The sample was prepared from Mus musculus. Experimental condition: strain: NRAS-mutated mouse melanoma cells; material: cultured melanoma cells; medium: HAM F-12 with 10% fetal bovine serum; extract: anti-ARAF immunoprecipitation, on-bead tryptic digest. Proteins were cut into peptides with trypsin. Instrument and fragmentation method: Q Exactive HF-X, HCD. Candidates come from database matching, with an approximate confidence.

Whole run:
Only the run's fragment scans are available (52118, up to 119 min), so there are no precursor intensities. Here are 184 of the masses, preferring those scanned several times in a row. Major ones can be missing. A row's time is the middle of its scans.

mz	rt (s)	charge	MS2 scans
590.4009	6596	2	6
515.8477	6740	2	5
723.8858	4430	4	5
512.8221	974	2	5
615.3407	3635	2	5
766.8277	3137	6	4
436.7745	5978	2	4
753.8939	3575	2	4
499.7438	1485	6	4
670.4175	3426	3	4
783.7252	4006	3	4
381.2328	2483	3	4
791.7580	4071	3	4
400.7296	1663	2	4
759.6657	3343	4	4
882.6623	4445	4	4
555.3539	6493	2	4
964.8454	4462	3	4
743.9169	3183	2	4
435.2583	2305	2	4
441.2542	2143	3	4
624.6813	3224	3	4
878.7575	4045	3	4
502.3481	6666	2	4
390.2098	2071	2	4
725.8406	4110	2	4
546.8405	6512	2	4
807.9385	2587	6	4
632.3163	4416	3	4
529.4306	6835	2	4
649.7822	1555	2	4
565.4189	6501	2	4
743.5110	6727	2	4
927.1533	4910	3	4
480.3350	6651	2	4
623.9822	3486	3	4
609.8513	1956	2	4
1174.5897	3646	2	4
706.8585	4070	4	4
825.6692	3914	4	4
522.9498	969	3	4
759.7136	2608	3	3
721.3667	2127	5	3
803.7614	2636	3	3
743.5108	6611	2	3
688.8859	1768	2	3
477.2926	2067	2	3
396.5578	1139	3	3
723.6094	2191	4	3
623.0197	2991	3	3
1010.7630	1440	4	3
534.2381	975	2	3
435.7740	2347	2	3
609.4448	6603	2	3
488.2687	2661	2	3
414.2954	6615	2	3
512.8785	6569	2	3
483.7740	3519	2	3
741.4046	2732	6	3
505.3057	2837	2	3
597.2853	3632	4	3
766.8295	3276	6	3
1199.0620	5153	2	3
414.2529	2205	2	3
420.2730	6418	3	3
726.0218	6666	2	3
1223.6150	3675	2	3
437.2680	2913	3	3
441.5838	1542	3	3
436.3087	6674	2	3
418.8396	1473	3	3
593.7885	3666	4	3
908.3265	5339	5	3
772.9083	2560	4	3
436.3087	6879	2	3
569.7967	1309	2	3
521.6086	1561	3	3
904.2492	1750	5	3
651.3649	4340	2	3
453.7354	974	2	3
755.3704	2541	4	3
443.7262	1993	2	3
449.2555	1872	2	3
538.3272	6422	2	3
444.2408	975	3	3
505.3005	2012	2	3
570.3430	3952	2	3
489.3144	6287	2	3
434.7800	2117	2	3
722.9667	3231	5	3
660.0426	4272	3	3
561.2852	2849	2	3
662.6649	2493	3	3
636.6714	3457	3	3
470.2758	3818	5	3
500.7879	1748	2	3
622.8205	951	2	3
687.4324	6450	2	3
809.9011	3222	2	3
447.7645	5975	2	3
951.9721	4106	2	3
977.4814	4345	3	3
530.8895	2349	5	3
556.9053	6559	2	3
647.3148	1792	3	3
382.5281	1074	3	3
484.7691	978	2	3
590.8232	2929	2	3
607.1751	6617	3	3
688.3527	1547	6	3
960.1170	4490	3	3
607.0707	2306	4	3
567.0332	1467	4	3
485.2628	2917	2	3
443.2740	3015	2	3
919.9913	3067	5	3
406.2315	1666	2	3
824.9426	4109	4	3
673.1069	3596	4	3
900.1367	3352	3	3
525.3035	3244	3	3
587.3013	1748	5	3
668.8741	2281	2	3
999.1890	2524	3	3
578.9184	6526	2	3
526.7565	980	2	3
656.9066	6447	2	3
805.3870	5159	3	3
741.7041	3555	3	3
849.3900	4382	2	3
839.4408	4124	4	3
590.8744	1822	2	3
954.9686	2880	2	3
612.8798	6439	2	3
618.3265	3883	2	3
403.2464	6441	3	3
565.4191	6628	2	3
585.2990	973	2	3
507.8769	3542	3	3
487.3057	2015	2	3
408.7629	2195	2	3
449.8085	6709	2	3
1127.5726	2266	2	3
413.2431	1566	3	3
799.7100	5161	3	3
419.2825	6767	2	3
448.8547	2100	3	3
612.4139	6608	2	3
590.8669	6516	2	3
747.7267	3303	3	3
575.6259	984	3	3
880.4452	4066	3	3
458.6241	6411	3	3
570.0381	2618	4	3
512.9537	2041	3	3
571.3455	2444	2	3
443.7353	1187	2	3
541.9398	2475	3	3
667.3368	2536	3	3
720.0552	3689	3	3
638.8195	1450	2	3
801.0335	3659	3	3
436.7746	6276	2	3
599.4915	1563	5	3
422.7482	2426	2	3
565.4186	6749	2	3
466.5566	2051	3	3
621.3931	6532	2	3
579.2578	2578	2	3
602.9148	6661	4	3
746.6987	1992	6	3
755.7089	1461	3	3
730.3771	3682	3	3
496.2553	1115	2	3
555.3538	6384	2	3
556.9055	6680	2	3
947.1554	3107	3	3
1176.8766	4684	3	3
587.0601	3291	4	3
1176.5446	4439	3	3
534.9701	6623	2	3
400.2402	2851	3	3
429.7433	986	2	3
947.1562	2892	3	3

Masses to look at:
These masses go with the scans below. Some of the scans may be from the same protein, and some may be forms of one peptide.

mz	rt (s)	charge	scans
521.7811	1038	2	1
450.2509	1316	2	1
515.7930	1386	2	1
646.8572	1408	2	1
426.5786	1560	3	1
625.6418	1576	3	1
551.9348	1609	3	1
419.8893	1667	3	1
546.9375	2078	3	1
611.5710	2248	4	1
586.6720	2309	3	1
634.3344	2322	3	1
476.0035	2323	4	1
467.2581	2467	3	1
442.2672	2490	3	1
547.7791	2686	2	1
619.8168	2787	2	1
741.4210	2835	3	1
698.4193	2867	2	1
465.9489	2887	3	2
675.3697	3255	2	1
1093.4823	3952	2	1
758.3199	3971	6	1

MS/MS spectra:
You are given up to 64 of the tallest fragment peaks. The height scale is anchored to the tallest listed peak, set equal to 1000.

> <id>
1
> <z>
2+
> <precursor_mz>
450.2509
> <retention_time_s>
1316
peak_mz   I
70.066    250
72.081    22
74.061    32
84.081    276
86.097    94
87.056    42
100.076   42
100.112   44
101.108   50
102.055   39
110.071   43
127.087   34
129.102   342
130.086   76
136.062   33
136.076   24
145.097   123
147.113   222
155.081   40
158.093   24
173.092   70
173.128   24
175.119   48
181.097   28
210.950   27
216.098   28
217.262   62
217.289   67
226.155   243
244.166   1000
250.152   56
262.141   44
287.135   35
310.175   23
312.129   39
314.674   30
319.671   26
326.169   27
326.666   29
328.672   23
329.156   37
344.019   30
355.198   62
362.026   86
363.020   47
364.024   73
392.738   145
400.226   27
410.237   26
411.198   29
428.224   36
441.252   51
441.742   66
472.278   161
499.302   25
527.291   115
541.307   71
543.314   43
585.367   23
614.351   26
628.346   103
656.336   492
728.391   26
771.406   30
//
Peak annotations:
147.113: y1
244.166: y2
543.314: y5
614.351: y6
527.291: b5
656.336: b6
328.672: b6^2
129.102: y1-H2O
130.086: y1-NH3
226.155: y2-H2O
355.198: y3-H2O
102.055: a1
499.302: a5
628.346: a6
441.742: parent-NH3^2
70.066: imm. P
84.081: imm. K-NH3
86.097: imm. L/I
101.108: imm. K
Top candidate: ERAGLEPK
Match probability: 0.95
Source protein: Centrosomal protein of 290 kDa (Cep290, Q6A078)

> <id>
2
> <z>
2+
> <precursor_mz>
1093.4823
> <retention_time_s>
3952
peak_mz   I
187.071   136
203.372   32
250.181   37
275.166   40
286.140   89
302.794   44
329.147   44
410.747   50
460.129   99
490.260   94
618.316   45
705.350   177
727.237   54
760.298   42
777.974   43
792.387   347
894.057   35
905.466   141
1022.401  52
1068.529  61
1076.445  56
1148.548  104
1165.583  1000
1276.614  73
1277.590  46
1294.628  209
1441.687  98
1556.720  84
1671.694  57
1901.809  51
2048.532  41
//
Peak annotations:
490.260: y4
618.316: y5
705.350: y6
792.387: y7
905.466: y8
1068.529: y9
1165.583: y10
1294.628: y11
1441.687: y12
1556.720: y13
187.071: b2
286.140: b3
1148.548: y10-NH3
1276.614: y11-H2O
1277.590: y11-NH3
329.147: internal VND
460.129: internal NDDD
Top candidate: DAVNDDDFEPYLSSQTNQK
Match probability: 0.99
Source protein: Isoform 3 of YTH domain-containing family protein 3 (Ythdf3, Q8BYK6-3)

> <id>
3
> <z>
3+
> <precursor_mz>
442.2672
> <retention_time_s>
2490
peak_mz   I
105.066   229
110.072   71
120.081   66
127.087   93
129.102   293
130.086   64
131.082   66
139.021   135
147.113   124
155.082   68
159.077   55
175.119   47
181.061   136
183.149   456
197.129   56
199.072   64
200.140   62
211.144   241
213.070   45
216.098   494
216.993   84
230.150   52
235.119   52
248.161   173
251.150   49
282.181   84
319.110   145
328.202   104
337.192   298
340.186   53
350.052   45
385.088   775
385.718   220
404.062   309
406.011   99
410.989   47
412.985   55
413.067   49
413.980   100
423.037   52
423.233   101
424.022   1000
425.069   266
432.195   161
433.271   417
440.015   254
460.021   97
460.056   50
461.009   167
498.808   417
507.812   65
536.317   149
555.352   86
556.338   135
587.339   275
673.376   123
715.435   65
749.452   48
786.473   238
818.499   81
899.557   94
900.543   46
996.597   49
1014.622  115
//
Peak annotations:
147.113: y1
248.161: y2
587.339: y5
715.435: y6
786.473: y7
899.557: y8
498.808: y9^2
555.352: y10^2
216.098: b2
129.102: y1-H2O
130.086: y1-NH3
230.150: y2-H2O
199.072: b2-NH3
282.181: internal PIA
340.186: internal PLE
Top candidate: SQLPIAKPLETK
Match probability: 0.99
Source protein: Transcription initiation factor TFIID subunit 3 (Taf3, Q5HZG4)

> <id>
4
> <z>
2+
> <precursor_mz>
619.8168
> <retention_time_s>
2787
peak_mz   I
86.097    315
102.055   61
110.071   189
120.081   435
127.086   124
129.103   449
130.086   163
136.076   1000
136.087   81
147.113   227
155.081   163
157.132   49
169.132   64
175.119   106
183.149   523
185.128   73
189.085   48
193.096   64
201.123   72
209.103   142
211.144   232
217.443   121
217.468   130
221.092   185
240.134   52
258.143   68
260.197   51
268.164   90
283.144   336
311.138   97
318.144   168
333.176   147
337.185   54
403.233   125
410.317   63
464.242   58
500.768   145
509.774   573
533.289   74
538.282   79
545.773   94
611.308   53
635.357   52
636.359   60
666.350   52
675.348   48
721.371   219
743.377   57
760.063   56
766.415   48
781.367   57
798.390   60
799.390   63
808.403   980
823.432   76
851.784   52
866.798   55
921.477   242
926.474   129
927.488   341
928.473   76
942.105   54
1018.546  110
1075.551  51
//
Peak annotations:
147.113: y1
333.176: y3
533.289: y5
721.371: y7
808.403: y8
921.477: y9
1018.546: y10
509.774: y10^2
1075.551: y11
538.282: y11^2
221.092: b2
318.144: b3
129.103: y1-H2O
130.086: y1-NH3
258.143: y2-H2O
500.768: y10-H2O^2
193.096: a2
611.308: parent-NH3^2
127.086: internal GP-CO
155.081: internal GP
183.149: internal PL-CO
189.085: internal ST
201.123: internal LS
211.144: internal PL
268.164: internal GPL
86.097: imm. L/I
102.055: imm. E
136.076: imm. Y
Top candidate: YGPLSTSSLGEK
Match probability: 0.99
Source protein: Protein bicaudal C homolog 1 (Bicc1, Q99MQ1)

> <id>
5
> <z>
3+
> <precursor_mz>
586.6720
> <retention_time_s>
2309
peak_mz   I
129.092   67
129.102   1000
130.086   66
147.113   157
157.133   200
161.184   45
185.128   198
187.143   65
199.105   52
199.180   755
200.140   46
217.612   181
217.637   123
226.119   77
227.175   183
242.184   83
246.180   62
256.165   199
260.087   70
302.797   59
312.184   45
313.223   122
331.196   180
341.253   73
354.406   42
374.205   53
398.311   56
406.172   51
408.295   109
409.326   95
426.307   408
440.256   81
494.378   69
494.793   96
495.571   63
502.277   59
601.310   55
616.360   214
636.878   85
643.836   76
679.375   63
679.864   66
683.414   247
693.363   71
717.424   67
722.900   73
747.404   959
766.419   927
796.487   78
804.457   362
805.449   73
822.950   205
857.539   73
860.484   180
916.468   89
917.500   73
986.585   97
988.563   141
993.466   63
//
Peak annotations:
147.113: y1
246.180: y2
616.360: y6
857.539: y8
986.585: y9
636.878: y12^2
722.900: y14^2
766.419: y15^2
822.950: y16^2
227.175: b2
129.102: y1-H2O
130.086: y1-NH3
502.277: y5-NH3
199.180: a2
260.087: internal SGD
Top candidate: LLSGDSAKEKLPSSVVK
Match probability: 0.99
Source protein: Elongin-A (Eloa, Q8CB77)

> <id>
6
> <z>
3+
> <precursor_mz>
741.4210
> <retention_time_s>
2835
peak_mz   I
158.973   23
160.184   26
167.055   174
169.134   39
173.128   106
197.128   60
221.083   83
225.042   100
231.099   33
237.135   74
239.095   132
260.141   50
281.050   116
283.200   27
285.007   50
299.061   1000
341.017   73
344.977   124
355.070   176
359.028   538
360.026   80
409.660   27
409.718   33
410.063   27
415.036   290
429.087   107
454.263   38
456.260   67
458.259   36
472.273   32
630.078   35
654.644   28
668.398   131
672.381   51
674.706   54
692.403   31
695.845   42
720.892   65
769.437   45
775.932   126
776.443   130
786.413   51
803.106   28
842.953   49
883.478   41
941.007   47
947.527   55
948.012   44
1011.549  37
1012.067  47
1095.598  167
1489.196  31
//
Peak annotations:
173.128: y3^2
668.398: y6
1095.598: y10
775.932: y14^2
947.527: y17^2
1011.549: y18^2
458.259: b4
672.381: b6
769.437: b7
Top candidate: TVKETIPVMKPTQTPPEVVK
Match probability: 0.90
Source protein: Transcription initiation factor TFIID subunit 3 (Taf3, Q5HZG4)

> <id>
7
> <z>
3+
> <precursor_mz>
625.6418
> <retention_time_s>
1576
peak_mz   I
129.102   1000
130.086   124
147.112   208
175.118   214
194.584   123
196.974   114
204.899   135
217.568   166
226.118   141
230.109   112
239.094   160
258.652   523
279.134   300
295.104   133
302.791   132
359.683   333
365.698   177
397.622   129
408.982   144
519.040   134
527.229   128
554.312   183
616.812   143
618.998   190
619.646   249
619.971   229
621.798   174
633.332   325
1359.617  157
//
Peak annotations:
175.118: y1
258.652: y4^2
359.683: y6^2
621.798: y11^2
633.332: b5
365.698: b6^2
1359.617: b12
619.646: parent-H2O^3
619.971: parent-NH3^3
Top candidate: LSRFEPPQSDSDGQRR
Match probability: 0.90
Source protein: U2 snRNP-associated SURP motif-containing protein (U2surp, Q6NV83)

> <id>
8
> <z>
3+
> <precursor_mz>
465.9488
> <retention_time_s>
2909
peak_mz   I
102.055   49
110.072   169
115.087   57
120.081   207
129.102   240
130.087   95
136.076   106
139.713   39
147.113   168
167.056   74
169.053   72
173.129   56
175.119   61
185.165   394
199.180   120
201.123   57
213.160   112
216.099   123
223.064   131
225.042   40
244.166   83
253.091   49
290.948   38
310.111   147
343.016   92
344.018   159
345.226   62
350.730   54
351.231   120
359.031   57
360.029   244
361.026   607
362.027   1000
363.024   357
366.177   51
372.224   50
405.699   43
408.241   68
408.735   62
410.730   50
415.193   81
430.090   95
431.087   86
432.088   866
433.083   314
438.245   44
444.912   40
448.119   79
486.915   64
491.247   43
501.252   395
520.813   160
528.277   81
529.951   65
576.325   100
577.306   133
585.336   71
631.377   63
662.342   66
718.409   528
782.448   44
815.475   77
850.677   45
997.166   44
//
Peak annotations:
147.113: y1
372.224: y3
585.336: b5
129.102: y1-H2O
130.087: y1-NH3
102.055: imm. E
Top candidate: KEKAQLLVNPQK
Match probability: 0.90
Source protein: Origin recognition complex subunit 2 (Orc2, Q60862)

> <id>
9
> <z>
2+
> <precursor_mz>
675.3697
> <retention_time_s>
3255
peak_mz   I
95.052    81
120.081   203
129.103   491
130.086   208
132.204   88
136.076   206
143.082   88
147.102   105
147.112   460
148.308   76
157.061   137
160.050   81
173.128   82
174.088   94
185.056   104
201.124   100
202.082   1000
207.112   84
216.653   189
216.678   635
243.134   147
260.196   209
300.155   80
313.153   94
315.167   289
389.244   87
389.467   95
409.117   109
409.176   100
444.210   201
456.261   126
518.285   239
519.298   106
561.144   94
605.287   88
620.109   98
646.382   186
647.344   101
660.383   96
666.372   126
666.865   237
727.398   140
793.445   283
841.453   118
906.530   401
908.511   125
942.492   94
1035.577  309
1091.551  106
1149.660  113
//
Peak annotations:
147.112: y1
260.196: y2
389.244: y3
518.285: y4
646.382: y5
793.445: y6
906.530: y7
1035.577: y8
202.082: b2
315.167: b3
444.210: b4
129.103: y1-H2O
130.086: y1-NH3
185.056: b2-NH3
174.088: a2
666.372: parent-H2O^2
666.865: parent-NH3^2
243.134: internal LE
120.081: imm. F
Top candidate: SNLELFKEELK
Match probability: 0.99
Source protein: U2 snRNP-associated SURP motif-containing protein (U2surp, Q6NV83)

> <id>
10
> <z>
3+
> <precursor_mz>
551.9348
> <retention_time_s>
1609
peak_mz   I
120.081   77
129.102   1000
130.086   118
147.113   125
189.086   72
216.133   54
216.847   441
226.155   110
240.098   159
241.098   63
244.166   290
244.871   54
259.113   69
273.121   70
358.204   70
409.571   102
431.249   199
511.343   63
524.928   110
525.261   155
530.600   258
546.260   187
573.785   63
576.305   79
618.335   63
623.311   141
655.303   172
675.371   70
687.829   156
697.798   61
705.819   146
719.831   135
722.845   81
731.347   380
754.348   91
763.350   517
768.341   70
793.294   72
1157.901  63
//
Peak annotations:
147.113: y1
244.166: y2
358.204: y3
431.249: y7^2
655.303: y11^2
719.831: y12^2
763.350: y13^2
216.133: b2
793.294: b7
705.819: b12^2
754.348: b13^2
129.102: y1-H2O
130.086: y1-NH3
226.155: y2-H2O
623.311: y11-CH4SO^2
687.829: y12-CH4SO^2
731.347: y13-CH4SO^2
530.600: parent-CH4SO^3
546.260: parent-NH3^3
120.081: imm. F
Top candidate: KSEGEM[Oxidation]DFLRSNPK
Match probability: 0.99
Source protein: Eukaryotic translation initiation factor 3 subunit L (Eif3l, Q8QZY1)

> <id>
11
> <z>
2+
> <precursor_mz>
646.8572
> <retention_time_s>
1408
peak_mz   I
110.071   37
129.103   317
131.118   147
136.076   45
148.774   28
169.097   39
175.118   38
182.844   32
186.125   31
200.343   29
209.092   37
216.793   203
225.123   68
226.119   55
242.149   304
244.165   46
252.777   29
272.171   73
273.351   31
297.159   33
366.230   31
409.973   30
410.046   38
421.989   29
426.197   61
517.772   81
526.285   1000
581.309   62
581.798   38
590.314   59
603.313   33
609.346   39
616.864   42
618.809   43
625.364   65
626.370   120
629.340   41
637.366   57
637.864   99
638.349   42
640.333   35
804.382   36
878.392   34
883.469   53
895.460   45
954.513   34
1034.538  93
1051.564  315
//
Peak annotations:
175.118: y1
272.171: y2
626.370: y5
883.469: y8
954.513: y9
1051.564: y10
526.285: y10^2
590.314: y11^2
242.149: b2
609.346: y5-NH3
1034.538: y10-NH3
517.772: y10-NH3^2
581.309: y11-H2O^2
581.798: y11-NH3^2
225.123: b2-NH3
638.349: parent-NH3^2
169.097: internal PA
226.119: internal QP
426.197: internal PAGAE
Top candidate: LQPAGAEPTRPR
Match probability: 0.99
Source protein: Elongin-A (Eloa, Q8CB77)

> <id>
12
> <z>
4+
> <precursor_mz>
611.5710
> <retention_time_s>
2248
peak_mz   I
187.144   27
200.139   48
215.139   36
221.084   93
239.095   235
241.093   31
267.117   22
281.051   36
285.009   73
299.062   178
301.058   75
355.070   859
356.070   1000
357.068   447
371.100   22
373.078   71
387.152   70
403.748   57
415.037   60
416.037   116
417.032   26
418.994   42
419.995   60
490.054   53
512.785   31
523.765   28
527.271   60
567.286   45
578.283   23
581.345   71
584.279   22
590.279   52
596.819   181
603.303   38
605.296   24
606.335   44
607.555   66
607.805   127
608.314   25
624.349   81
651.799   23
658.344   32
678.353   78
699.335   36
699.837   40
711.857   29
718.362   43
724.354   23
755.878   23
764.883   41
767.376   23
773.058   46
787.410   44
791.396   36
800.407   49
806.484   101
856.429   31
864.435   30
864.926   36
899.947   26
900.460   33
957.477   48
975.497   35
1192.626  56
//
Peak annotations:
581.345: y5
806.484: y7
403.748: y7^2
1192.626: y11
596.819: y11^2
678.353: y12^2
624.349: b6
787.410: b7
975.497: b9
718.362: b13^2
606.335: b6-H2O
856.429: b8-H2O
957.477: b9-H2O
Top candidate: VRSPPSYSTLYPSSDPKPSHLK
Match probability: 0.90
Source protein: Synaptopodin (Synpo, Q8CC35)

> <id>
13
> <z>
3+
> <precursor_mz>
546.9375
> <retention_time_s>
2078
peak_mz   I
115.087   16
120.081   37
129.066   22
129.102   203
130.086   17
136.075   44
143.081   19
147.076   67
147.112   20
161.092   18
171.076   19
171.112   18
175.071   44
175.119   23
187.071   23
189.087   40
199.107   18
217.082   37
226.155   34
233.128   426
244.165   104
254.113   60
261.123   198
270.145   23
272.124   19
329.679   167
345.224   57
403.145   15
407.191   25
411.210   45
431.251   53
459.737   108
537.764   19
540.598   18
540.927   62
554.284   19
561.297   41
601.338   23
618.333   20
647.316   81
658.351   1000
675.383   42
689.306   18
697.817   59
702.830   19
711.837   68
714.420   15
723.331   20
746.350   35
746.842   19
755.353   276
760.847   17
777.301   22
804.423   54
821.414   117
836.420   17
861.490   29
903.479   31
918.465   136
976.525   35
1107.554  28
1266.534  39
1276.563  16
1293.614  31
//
Peak annotations:
147.112: y1
244.165: y2
601.338: y5
714.420: y6
861.490: y7
431.251: y7^2
976.525: y8
1107.554: y9
554.284: y9^2
1293.614: y11
647.316: y11^2
711.837: y12^2
755.353: y13^2
777.301: b7
697.817: b12^2
746.350: b13^2
129.102: y1-H2O
130.086: y1-NH3
226.155: y2-H2O
702.830: y12-H2O^2
746.842: y13-NH3^2
199.107: b2-NH3
689.306: b12-NH3^2
540.598: parent-H2O^3
540.927: parent-NH3^3
403.145: internal SEGE
120.081: imm. F
Top candidate: KSEGEMDFLRSNPK selected as M+1
Match probability: 0.99
Source protein: Eukaryotic translation initiation factor 3 subunit L (Eif3l, Q8QZY1)

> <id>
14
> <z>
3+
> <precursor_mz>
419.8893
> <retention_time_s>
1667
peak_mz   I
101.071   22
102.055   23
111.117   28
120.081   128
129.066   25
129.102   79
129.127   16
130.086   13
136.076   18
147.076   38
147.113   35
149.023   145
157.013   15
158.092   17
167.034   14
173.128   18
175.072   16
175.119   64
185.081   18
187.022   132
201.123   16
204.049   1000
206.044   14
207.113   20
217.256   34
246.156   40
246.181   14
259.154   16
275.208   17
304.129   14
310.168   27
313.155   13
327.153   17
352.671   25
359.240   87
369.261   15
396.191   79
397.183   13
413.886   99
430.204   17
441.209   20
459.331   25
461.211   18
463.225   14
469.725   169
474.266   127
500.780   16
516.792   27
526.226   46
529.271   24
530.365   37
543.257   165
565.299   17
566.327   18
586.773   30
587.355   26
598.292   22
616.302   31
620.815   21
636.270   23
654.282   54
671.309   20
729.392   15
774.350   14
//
Peak annotations:
175.119: y1
246.156: y2
359.240: y3
474.266: y4
587.355: y5
500.780: y8^2
565.299: y9^2
543.257: b4
671.309: b5
158.092: y1-NH3
397.183: b3-NH3
526.226: b4-NH3
654.282: b5-NH3
327.153: b5-H2O^2
441.209: b7-H2O^2
101.071: a1
413.886: parent-H2O^3
102.055: imm. E
Top candidate: QEREQIDLAR
Match probability: 0.99
Source protein: Coiled-coil domain-containing protein 9B (Ccdc9b, A3KGF9)
Looks chimeric with: ERSGVSLAALKK/3 at m/z 420.25, with y1 147.113, y2 275.208, b4 430.204, y4 459.331, b5 529.271, y5 530.365, b6 616.302, b7 729.392

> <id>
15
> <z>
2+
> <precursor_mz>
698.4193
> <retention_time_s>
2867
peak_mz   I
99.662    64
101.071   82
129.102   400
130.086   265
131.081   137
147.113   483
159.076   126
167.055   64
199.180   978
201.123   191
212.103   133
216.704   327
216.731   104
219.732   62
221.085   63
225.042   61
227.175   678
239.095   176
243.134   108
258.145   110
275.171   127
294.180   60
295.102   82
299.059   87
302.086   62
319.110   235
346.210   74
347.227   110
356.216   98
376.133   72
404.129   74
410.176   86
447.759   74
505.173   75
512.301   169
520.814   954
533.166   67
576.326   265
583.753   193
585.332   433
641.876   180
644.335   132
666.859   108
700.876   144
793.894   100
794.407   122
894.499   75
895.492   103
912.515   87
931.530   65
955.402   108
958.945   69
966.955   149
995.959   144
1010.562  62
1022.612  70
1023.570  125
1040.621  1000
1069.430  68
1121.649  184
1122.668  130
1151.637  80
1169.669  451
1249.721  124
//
Peak annotations:
147.113: y1
275.171: y2
258.145: b2
585.332: b5
1121.649: b10
1249.721: b11
129.102: y1-H2O
130.086: y1-NH3
101.071: imm. Q
Top candidate: KEKAQLLVNPQK
Match probability: 0.90
Source protein: Origin recognition complex subunit 2 (Orc2, Q60862)

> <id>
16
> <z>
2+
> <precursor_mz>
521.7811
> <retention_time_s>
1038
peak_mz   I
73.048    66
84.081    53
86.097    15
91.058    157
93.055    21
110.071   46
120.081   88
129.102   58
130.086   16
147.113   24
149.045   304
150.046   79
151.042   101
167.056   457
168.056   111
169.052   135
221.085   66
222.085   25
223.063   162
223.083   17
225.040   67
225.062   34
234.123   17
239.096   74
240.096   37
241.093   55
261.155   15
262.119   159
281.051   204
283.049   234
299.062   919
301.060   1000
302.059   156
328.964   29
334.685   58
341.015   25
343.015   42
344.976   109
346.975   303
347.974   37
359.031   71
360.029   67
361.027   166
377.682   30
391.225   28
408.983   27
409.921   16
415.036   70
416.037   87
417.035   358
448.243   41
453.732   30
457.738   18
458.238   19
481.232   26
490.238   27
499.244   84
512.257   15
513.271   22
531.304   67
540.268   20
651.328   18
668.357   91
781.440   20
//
Peak annotations:
147.113: y1
531.304: y4
668.357: y5
334.685: y5^2
781.440: y6
391.225: y6^2
448.243: y7^2
262.119: b2
512.257: b4
129.102: y1-H2O
130.086: y1-NH3
651.328: y5-NH3
234.123: a2
513.271: parent-NH3^2
84.081: imm. K-NH3
86.097: imm. L/I
110.071: imm. H
120.081: imm. F
Top candidate: FNIHNNRK
Match probability: 0.80
Source protein: Zinc finger RNA-binding protein (Zfr, O88532), if the peptide is right

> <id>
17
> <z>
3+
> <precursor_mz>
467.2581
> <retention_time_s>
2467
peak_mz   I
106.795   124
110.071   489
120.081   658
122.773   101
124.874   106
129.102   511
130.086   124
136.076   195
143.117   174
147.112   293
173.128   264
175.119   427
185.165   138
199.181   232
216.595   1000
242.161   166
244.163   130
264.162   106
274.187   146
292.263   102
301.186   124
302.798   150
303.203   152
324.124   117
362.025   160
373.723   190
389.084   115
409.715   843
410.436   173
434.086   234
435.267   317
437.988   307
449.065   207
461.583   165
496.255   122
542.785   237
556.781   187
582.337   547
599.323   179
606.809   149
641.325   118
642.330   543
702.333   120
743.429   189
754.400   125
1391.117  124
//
Peak annotations:
175.119: y1
435.267: y3
582.337: y4
754.400: y6
242.161: b4^2
409.715: b7^2
556.781: b9^2
606.809: y9-NH3^2
642.330: y10-NH3^2
143.117: a2
461.583: parent-NH3^3
120.081: imm. F
136.076: imm. Y
Top candidate: VARRYGDFFIR
Match probability: 0.99
Source protein: Eukaryotic translation initiation factor 3 subunit L (Eif3l, Q8QZY1)

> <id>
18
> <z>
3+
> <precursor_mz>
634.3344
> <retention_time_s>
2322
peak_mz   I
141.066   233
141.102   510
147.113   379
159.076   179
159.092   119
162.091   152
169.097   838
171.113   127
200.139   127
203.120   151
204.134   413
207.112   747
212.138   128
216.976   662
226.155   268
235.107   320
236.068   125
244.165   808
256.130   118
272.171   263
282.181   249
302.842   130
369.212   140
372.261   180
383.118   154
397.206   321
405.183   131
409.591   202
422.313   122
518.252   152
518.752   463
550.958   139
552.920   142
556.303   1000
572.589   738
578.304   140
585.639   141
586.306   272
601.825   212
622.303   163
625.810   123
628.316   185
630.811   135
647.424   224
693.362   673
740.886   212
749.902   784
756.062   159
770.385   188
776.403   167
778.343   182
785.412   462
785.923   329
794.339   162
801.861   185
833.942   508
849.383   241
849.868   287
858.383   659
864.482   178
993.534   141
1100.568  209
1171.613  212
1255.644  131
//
Peak annotations:
147.113: y1
244.165: y2
372.261: y3
647.424: y5
1100.568: y9
1171.613: y10
586.306: y10^2
693.362: y12^2
749.902: y13^2
785.412: y14^2
833.942: y15^2
556.303: y15^3
235.107: b2
226.155: y2-H2O
740.886: y13-H2O^2
776.403: y14-H2O^2
207.112: a2
256.130: internal SPA
282.181: internal PAL
369.212: internal SPAL
397.206: internal PALD
Top candidate: FSPALDVASDNHFKKPK
Match probability: 0.99
Source protein: Elongin-A (Eloa, Q8CB77)

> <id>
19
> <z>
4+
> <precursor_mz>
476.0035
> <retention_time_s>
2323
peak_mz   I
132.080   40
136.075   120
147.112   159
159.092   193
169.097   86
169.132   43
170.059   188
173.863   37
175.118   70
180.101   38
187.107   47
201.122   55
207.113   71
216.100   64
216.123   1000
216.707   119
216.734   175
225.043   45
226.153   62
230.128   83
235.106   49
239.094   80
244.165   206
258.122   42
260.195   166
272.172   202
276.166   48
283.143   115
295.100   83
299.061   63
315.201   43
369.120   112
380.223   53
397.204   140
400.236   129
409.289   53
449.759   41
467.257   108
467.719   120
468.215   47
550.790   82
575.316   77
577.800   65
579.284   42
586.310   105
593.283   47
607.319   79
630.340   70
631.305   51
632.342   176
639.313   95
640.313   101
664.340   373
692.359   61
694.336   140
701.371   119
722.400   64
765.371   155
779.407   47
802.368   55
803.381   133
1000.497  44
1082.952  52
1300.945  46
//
Same neutral mass as scan 18, at another charge and at about the same time. Shared peaks include scan 18's b2, y1, y2 and y10^2.
Peak annotations:
147.112: y1
244.165: y2
449.759: y7^2
550.790: y9^2
586.310: y10^2
235.106: b2
631.305: b6
765.371: b14^2
226.153: y2-H2O
577.800: y10-NH3^2
207.113: a2
Top candidate: FSPALDVASDNHFKKPK
Match probability: 0.90
Source protein: Elongin-A (Eloa, Q8CB77)

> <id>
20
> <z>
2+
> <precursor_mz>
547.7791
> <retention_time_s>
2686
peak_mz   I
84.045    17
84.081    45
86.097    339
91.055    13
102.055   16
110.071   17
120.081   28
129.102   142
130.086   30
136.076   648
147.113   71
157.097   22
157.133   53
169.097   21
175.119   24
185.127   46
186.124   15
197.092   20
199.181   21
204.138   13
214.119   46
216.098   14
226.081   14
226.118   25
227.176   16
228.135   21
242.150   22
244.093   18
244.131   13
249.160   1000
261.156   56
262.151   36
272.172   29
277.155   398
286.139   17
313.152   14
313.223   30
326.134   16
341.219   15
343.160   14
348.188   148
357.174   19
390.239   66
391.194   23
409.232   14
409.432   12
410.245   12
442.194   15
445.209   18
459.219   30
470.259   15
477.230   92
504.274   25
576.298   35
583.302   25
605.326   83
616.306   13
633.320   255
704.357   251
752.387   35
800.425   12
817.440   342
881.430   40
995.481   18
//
Peak annotations:
175.119: y1
262.151: y2
391.194: y3
504.274: y4
605.326: y5
752.387: y6
881.430: y7
995.481: y8
214.119: b2
343.160: b3
704.357: b6
244.131: y4-NH3^2
197.092: b2-NH3
326.134: b3-NH3
186.124: a2
84.045: imm. E-H2O
86.097: imm. L/I
102.055: imm. E
120.081: imm. F
Top candidate: VNEFTLESR
Match probability: 0.99
Source protein: Synaptopodin (Synpo, Q8CC35)

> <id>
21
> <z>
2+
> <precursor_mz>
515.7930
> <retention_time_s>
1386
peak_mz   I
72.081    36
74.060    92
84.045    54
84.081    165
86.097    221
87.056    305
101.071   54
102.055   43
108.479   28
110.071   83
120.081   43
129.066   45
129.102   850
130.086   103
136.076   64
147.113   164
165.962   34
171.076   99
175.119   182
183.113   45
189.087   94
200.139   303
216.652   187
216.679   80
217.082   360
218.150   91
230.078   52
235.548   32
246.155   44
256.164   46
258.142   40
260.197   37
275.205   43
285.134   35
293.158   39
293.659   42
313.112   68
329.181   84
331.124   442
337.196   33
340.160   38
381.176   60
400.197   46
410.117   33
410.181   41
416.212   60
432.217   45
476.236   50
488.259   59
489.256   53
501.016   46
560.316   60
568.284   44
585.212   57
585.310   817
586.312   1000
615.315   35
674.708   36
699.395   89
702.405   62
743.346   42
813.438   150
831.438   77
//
Peak annotations:
147.113: y1
218.150: y2
476.236: y4
702.405: y6
831.438: y7
200.139: b2
329.181: b3
813.438: b7
129.102: y1-H2O
130.086: y1-NH3
183.113: b2-NH3
84.045: imm. E-H2O
84.081: imm. K-NH3
86.097: imm. L/I
102.055: imm. E
Top candidate: AKELIEEAK
Match probability: 0.98
Source protein: ATPase family AAA domain-containing protein 5 (Atad5, Q4QY64)

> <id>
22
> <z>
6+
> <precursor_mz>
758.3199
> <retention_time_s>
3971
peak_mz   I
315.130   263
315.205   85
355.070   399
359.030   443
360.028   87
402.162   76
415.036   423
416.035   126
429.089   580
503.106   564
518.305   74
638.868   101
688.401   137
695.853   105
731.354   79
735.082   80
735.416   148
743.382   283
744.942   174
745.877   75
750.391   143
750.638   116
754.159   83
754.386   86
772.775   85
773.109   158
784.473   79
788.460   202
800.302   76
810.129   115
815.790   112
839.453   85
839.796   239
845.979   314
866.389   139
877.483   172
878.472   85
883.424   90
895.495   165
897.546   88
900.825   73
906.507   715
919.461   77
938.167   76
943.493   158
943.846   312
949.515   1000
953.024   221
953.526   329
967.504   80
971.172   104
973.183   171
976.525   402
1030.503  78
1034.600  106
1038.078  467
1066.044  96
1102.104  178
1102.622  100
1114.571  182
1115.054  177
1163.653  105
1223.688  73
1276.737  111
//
Peak annotations: -
Top candidate: unknown

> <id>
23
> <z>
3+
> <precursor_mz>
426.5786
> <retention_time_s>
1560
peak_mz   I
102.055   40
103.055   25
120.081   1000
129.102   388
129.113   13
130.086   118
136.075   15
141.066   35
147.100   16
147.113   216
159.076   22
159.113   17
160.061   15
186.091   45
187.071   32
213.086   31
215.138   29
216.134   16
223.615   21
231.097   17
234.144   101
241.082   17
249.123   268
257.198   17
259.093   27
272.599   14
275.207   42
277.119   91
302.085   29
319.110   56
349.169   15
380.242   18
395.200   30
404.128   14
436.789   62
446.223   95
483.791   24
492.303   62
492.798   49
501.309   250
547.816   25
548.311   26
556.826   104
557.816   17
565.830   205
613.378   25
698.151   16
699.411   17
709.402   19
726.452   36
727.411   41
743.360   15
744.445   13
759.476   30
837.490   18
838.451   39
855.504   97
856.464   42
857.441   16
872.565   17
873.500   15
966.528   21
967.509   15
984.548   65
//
Peak annotations:
147.113: y1
275.207: y2
759.476: y6
380.242: y6^2
872.565: y7
436.789: y7^2
501.309: y8^2
565.830: y9^2
277.119: b2
395.200: b6^2
129.102: y1-H2O
130.086: y1-NH3
257.198: y2-H2O
492.303: y8-H2O^2
492.798: y8-NH3^2
556.826: y9-H2O^2
249.123: a2
215.138: internal TL
231.097: internal EE-CO
241.082: internal EE-H2O
259.093: internal EE
102.055: imm. E
120.081: imm. F
129.113: imm. R
Top candidate: FEELNRTLKK
Match probability: 0.99
Source protein: Eukaryotic translation initiation factor 3 subunit L (Eif3l, Q8QZY1)

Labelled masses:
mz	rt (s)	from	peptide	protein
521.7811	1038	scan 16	FNIHNNRK (uncertain)	Zfr, if the peptide is right
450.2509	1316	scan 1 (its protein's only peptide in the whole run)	ERAGLEPK	Cep290 (rests on one peptide)
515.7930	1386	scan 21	AKELIEEAK	Atad5
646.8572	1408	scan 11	LQPAGAEPTRPR	Eloa
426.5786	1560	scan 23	FEELNRTLKK	Eif3l
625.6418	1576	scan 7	LSRFEPPQSDSDGQRR	U2surp
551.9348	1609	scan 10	KSEGEM[Oxidation]DFLRSNPK	Eif3l
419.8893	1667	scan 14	QEREQIDLAR	Ccdc9b
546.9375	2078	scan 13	KSEGEMDFLRSNPK selected as M+1	Eif3l
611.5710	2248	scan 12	VRSPPSYSTLYPSSDPKPSHLK	Synpo
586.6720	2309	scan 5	LLSGDSAKEKLPSSVVK	Eloa
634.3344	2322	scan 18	FSPALDVASDNHFKKPK	Eloa
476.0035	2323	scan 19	FSPALDVASDNHFKKPK	Eloa
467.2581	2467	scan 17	VARRYGDFFIR	Eif3l
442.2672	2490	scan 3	SQLPIAKPLETK	Taf3
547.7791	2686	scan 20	VNEFTLESR	Synpo
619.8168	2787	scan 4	YGPLSTSSLGEK	Bicc1
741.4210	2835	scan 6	TVKETIPVMKPTQTPPEVVK	Taf3
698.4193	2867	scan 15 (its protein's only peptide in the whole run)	KEKAQLLVNPQK	Orc2 (rests on one peptide)
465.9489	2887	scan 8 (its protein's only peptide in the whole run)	KEKAQLLVNPQK	Orc2 (rests on one peptide)
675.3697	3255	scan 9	SNLELFKEELK	U2surp
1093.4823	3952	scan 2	DAVNDDDFEPYLSSQTNQK	Ythdf3
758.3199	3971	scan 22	not assigned	-

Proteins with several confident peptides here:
- Scans 3 and 6: 2 peptides of Transcription initiation factor TFIID subunit 3 (Taf3, Q5HZG4). These scans cover residues 255-266 and 352-371 of its 932 residues.
- Scans 5, 11, 18 and 19: 3 peptides of Elongin-A (Eloa, Q8CB77). These scans cover residues 278-294, 308-324 and 461-472 of its 773 residues.
- Scans 7 and 9: 2 peptides of U2 snRNP-associated SURP motif-containing protein (U2surp, Q6NV83). These scans cover residues 202-212 and 228-243 of its 1029 residues.
- Scans 10, 13, 17 and 23: 3 peptides of Eukaryotic translation initiation factor 3 subunit L (Eif3l, Q8QZY1). These scans cover residues 207-220, 535-545 and 550-559 of its 564 residues.
- Scans 12 and 20: 2 peptides of Synaptopodin (Synpo, Q8CC35). These scans cover residues 175-183 and 565-586 of its 929 residues.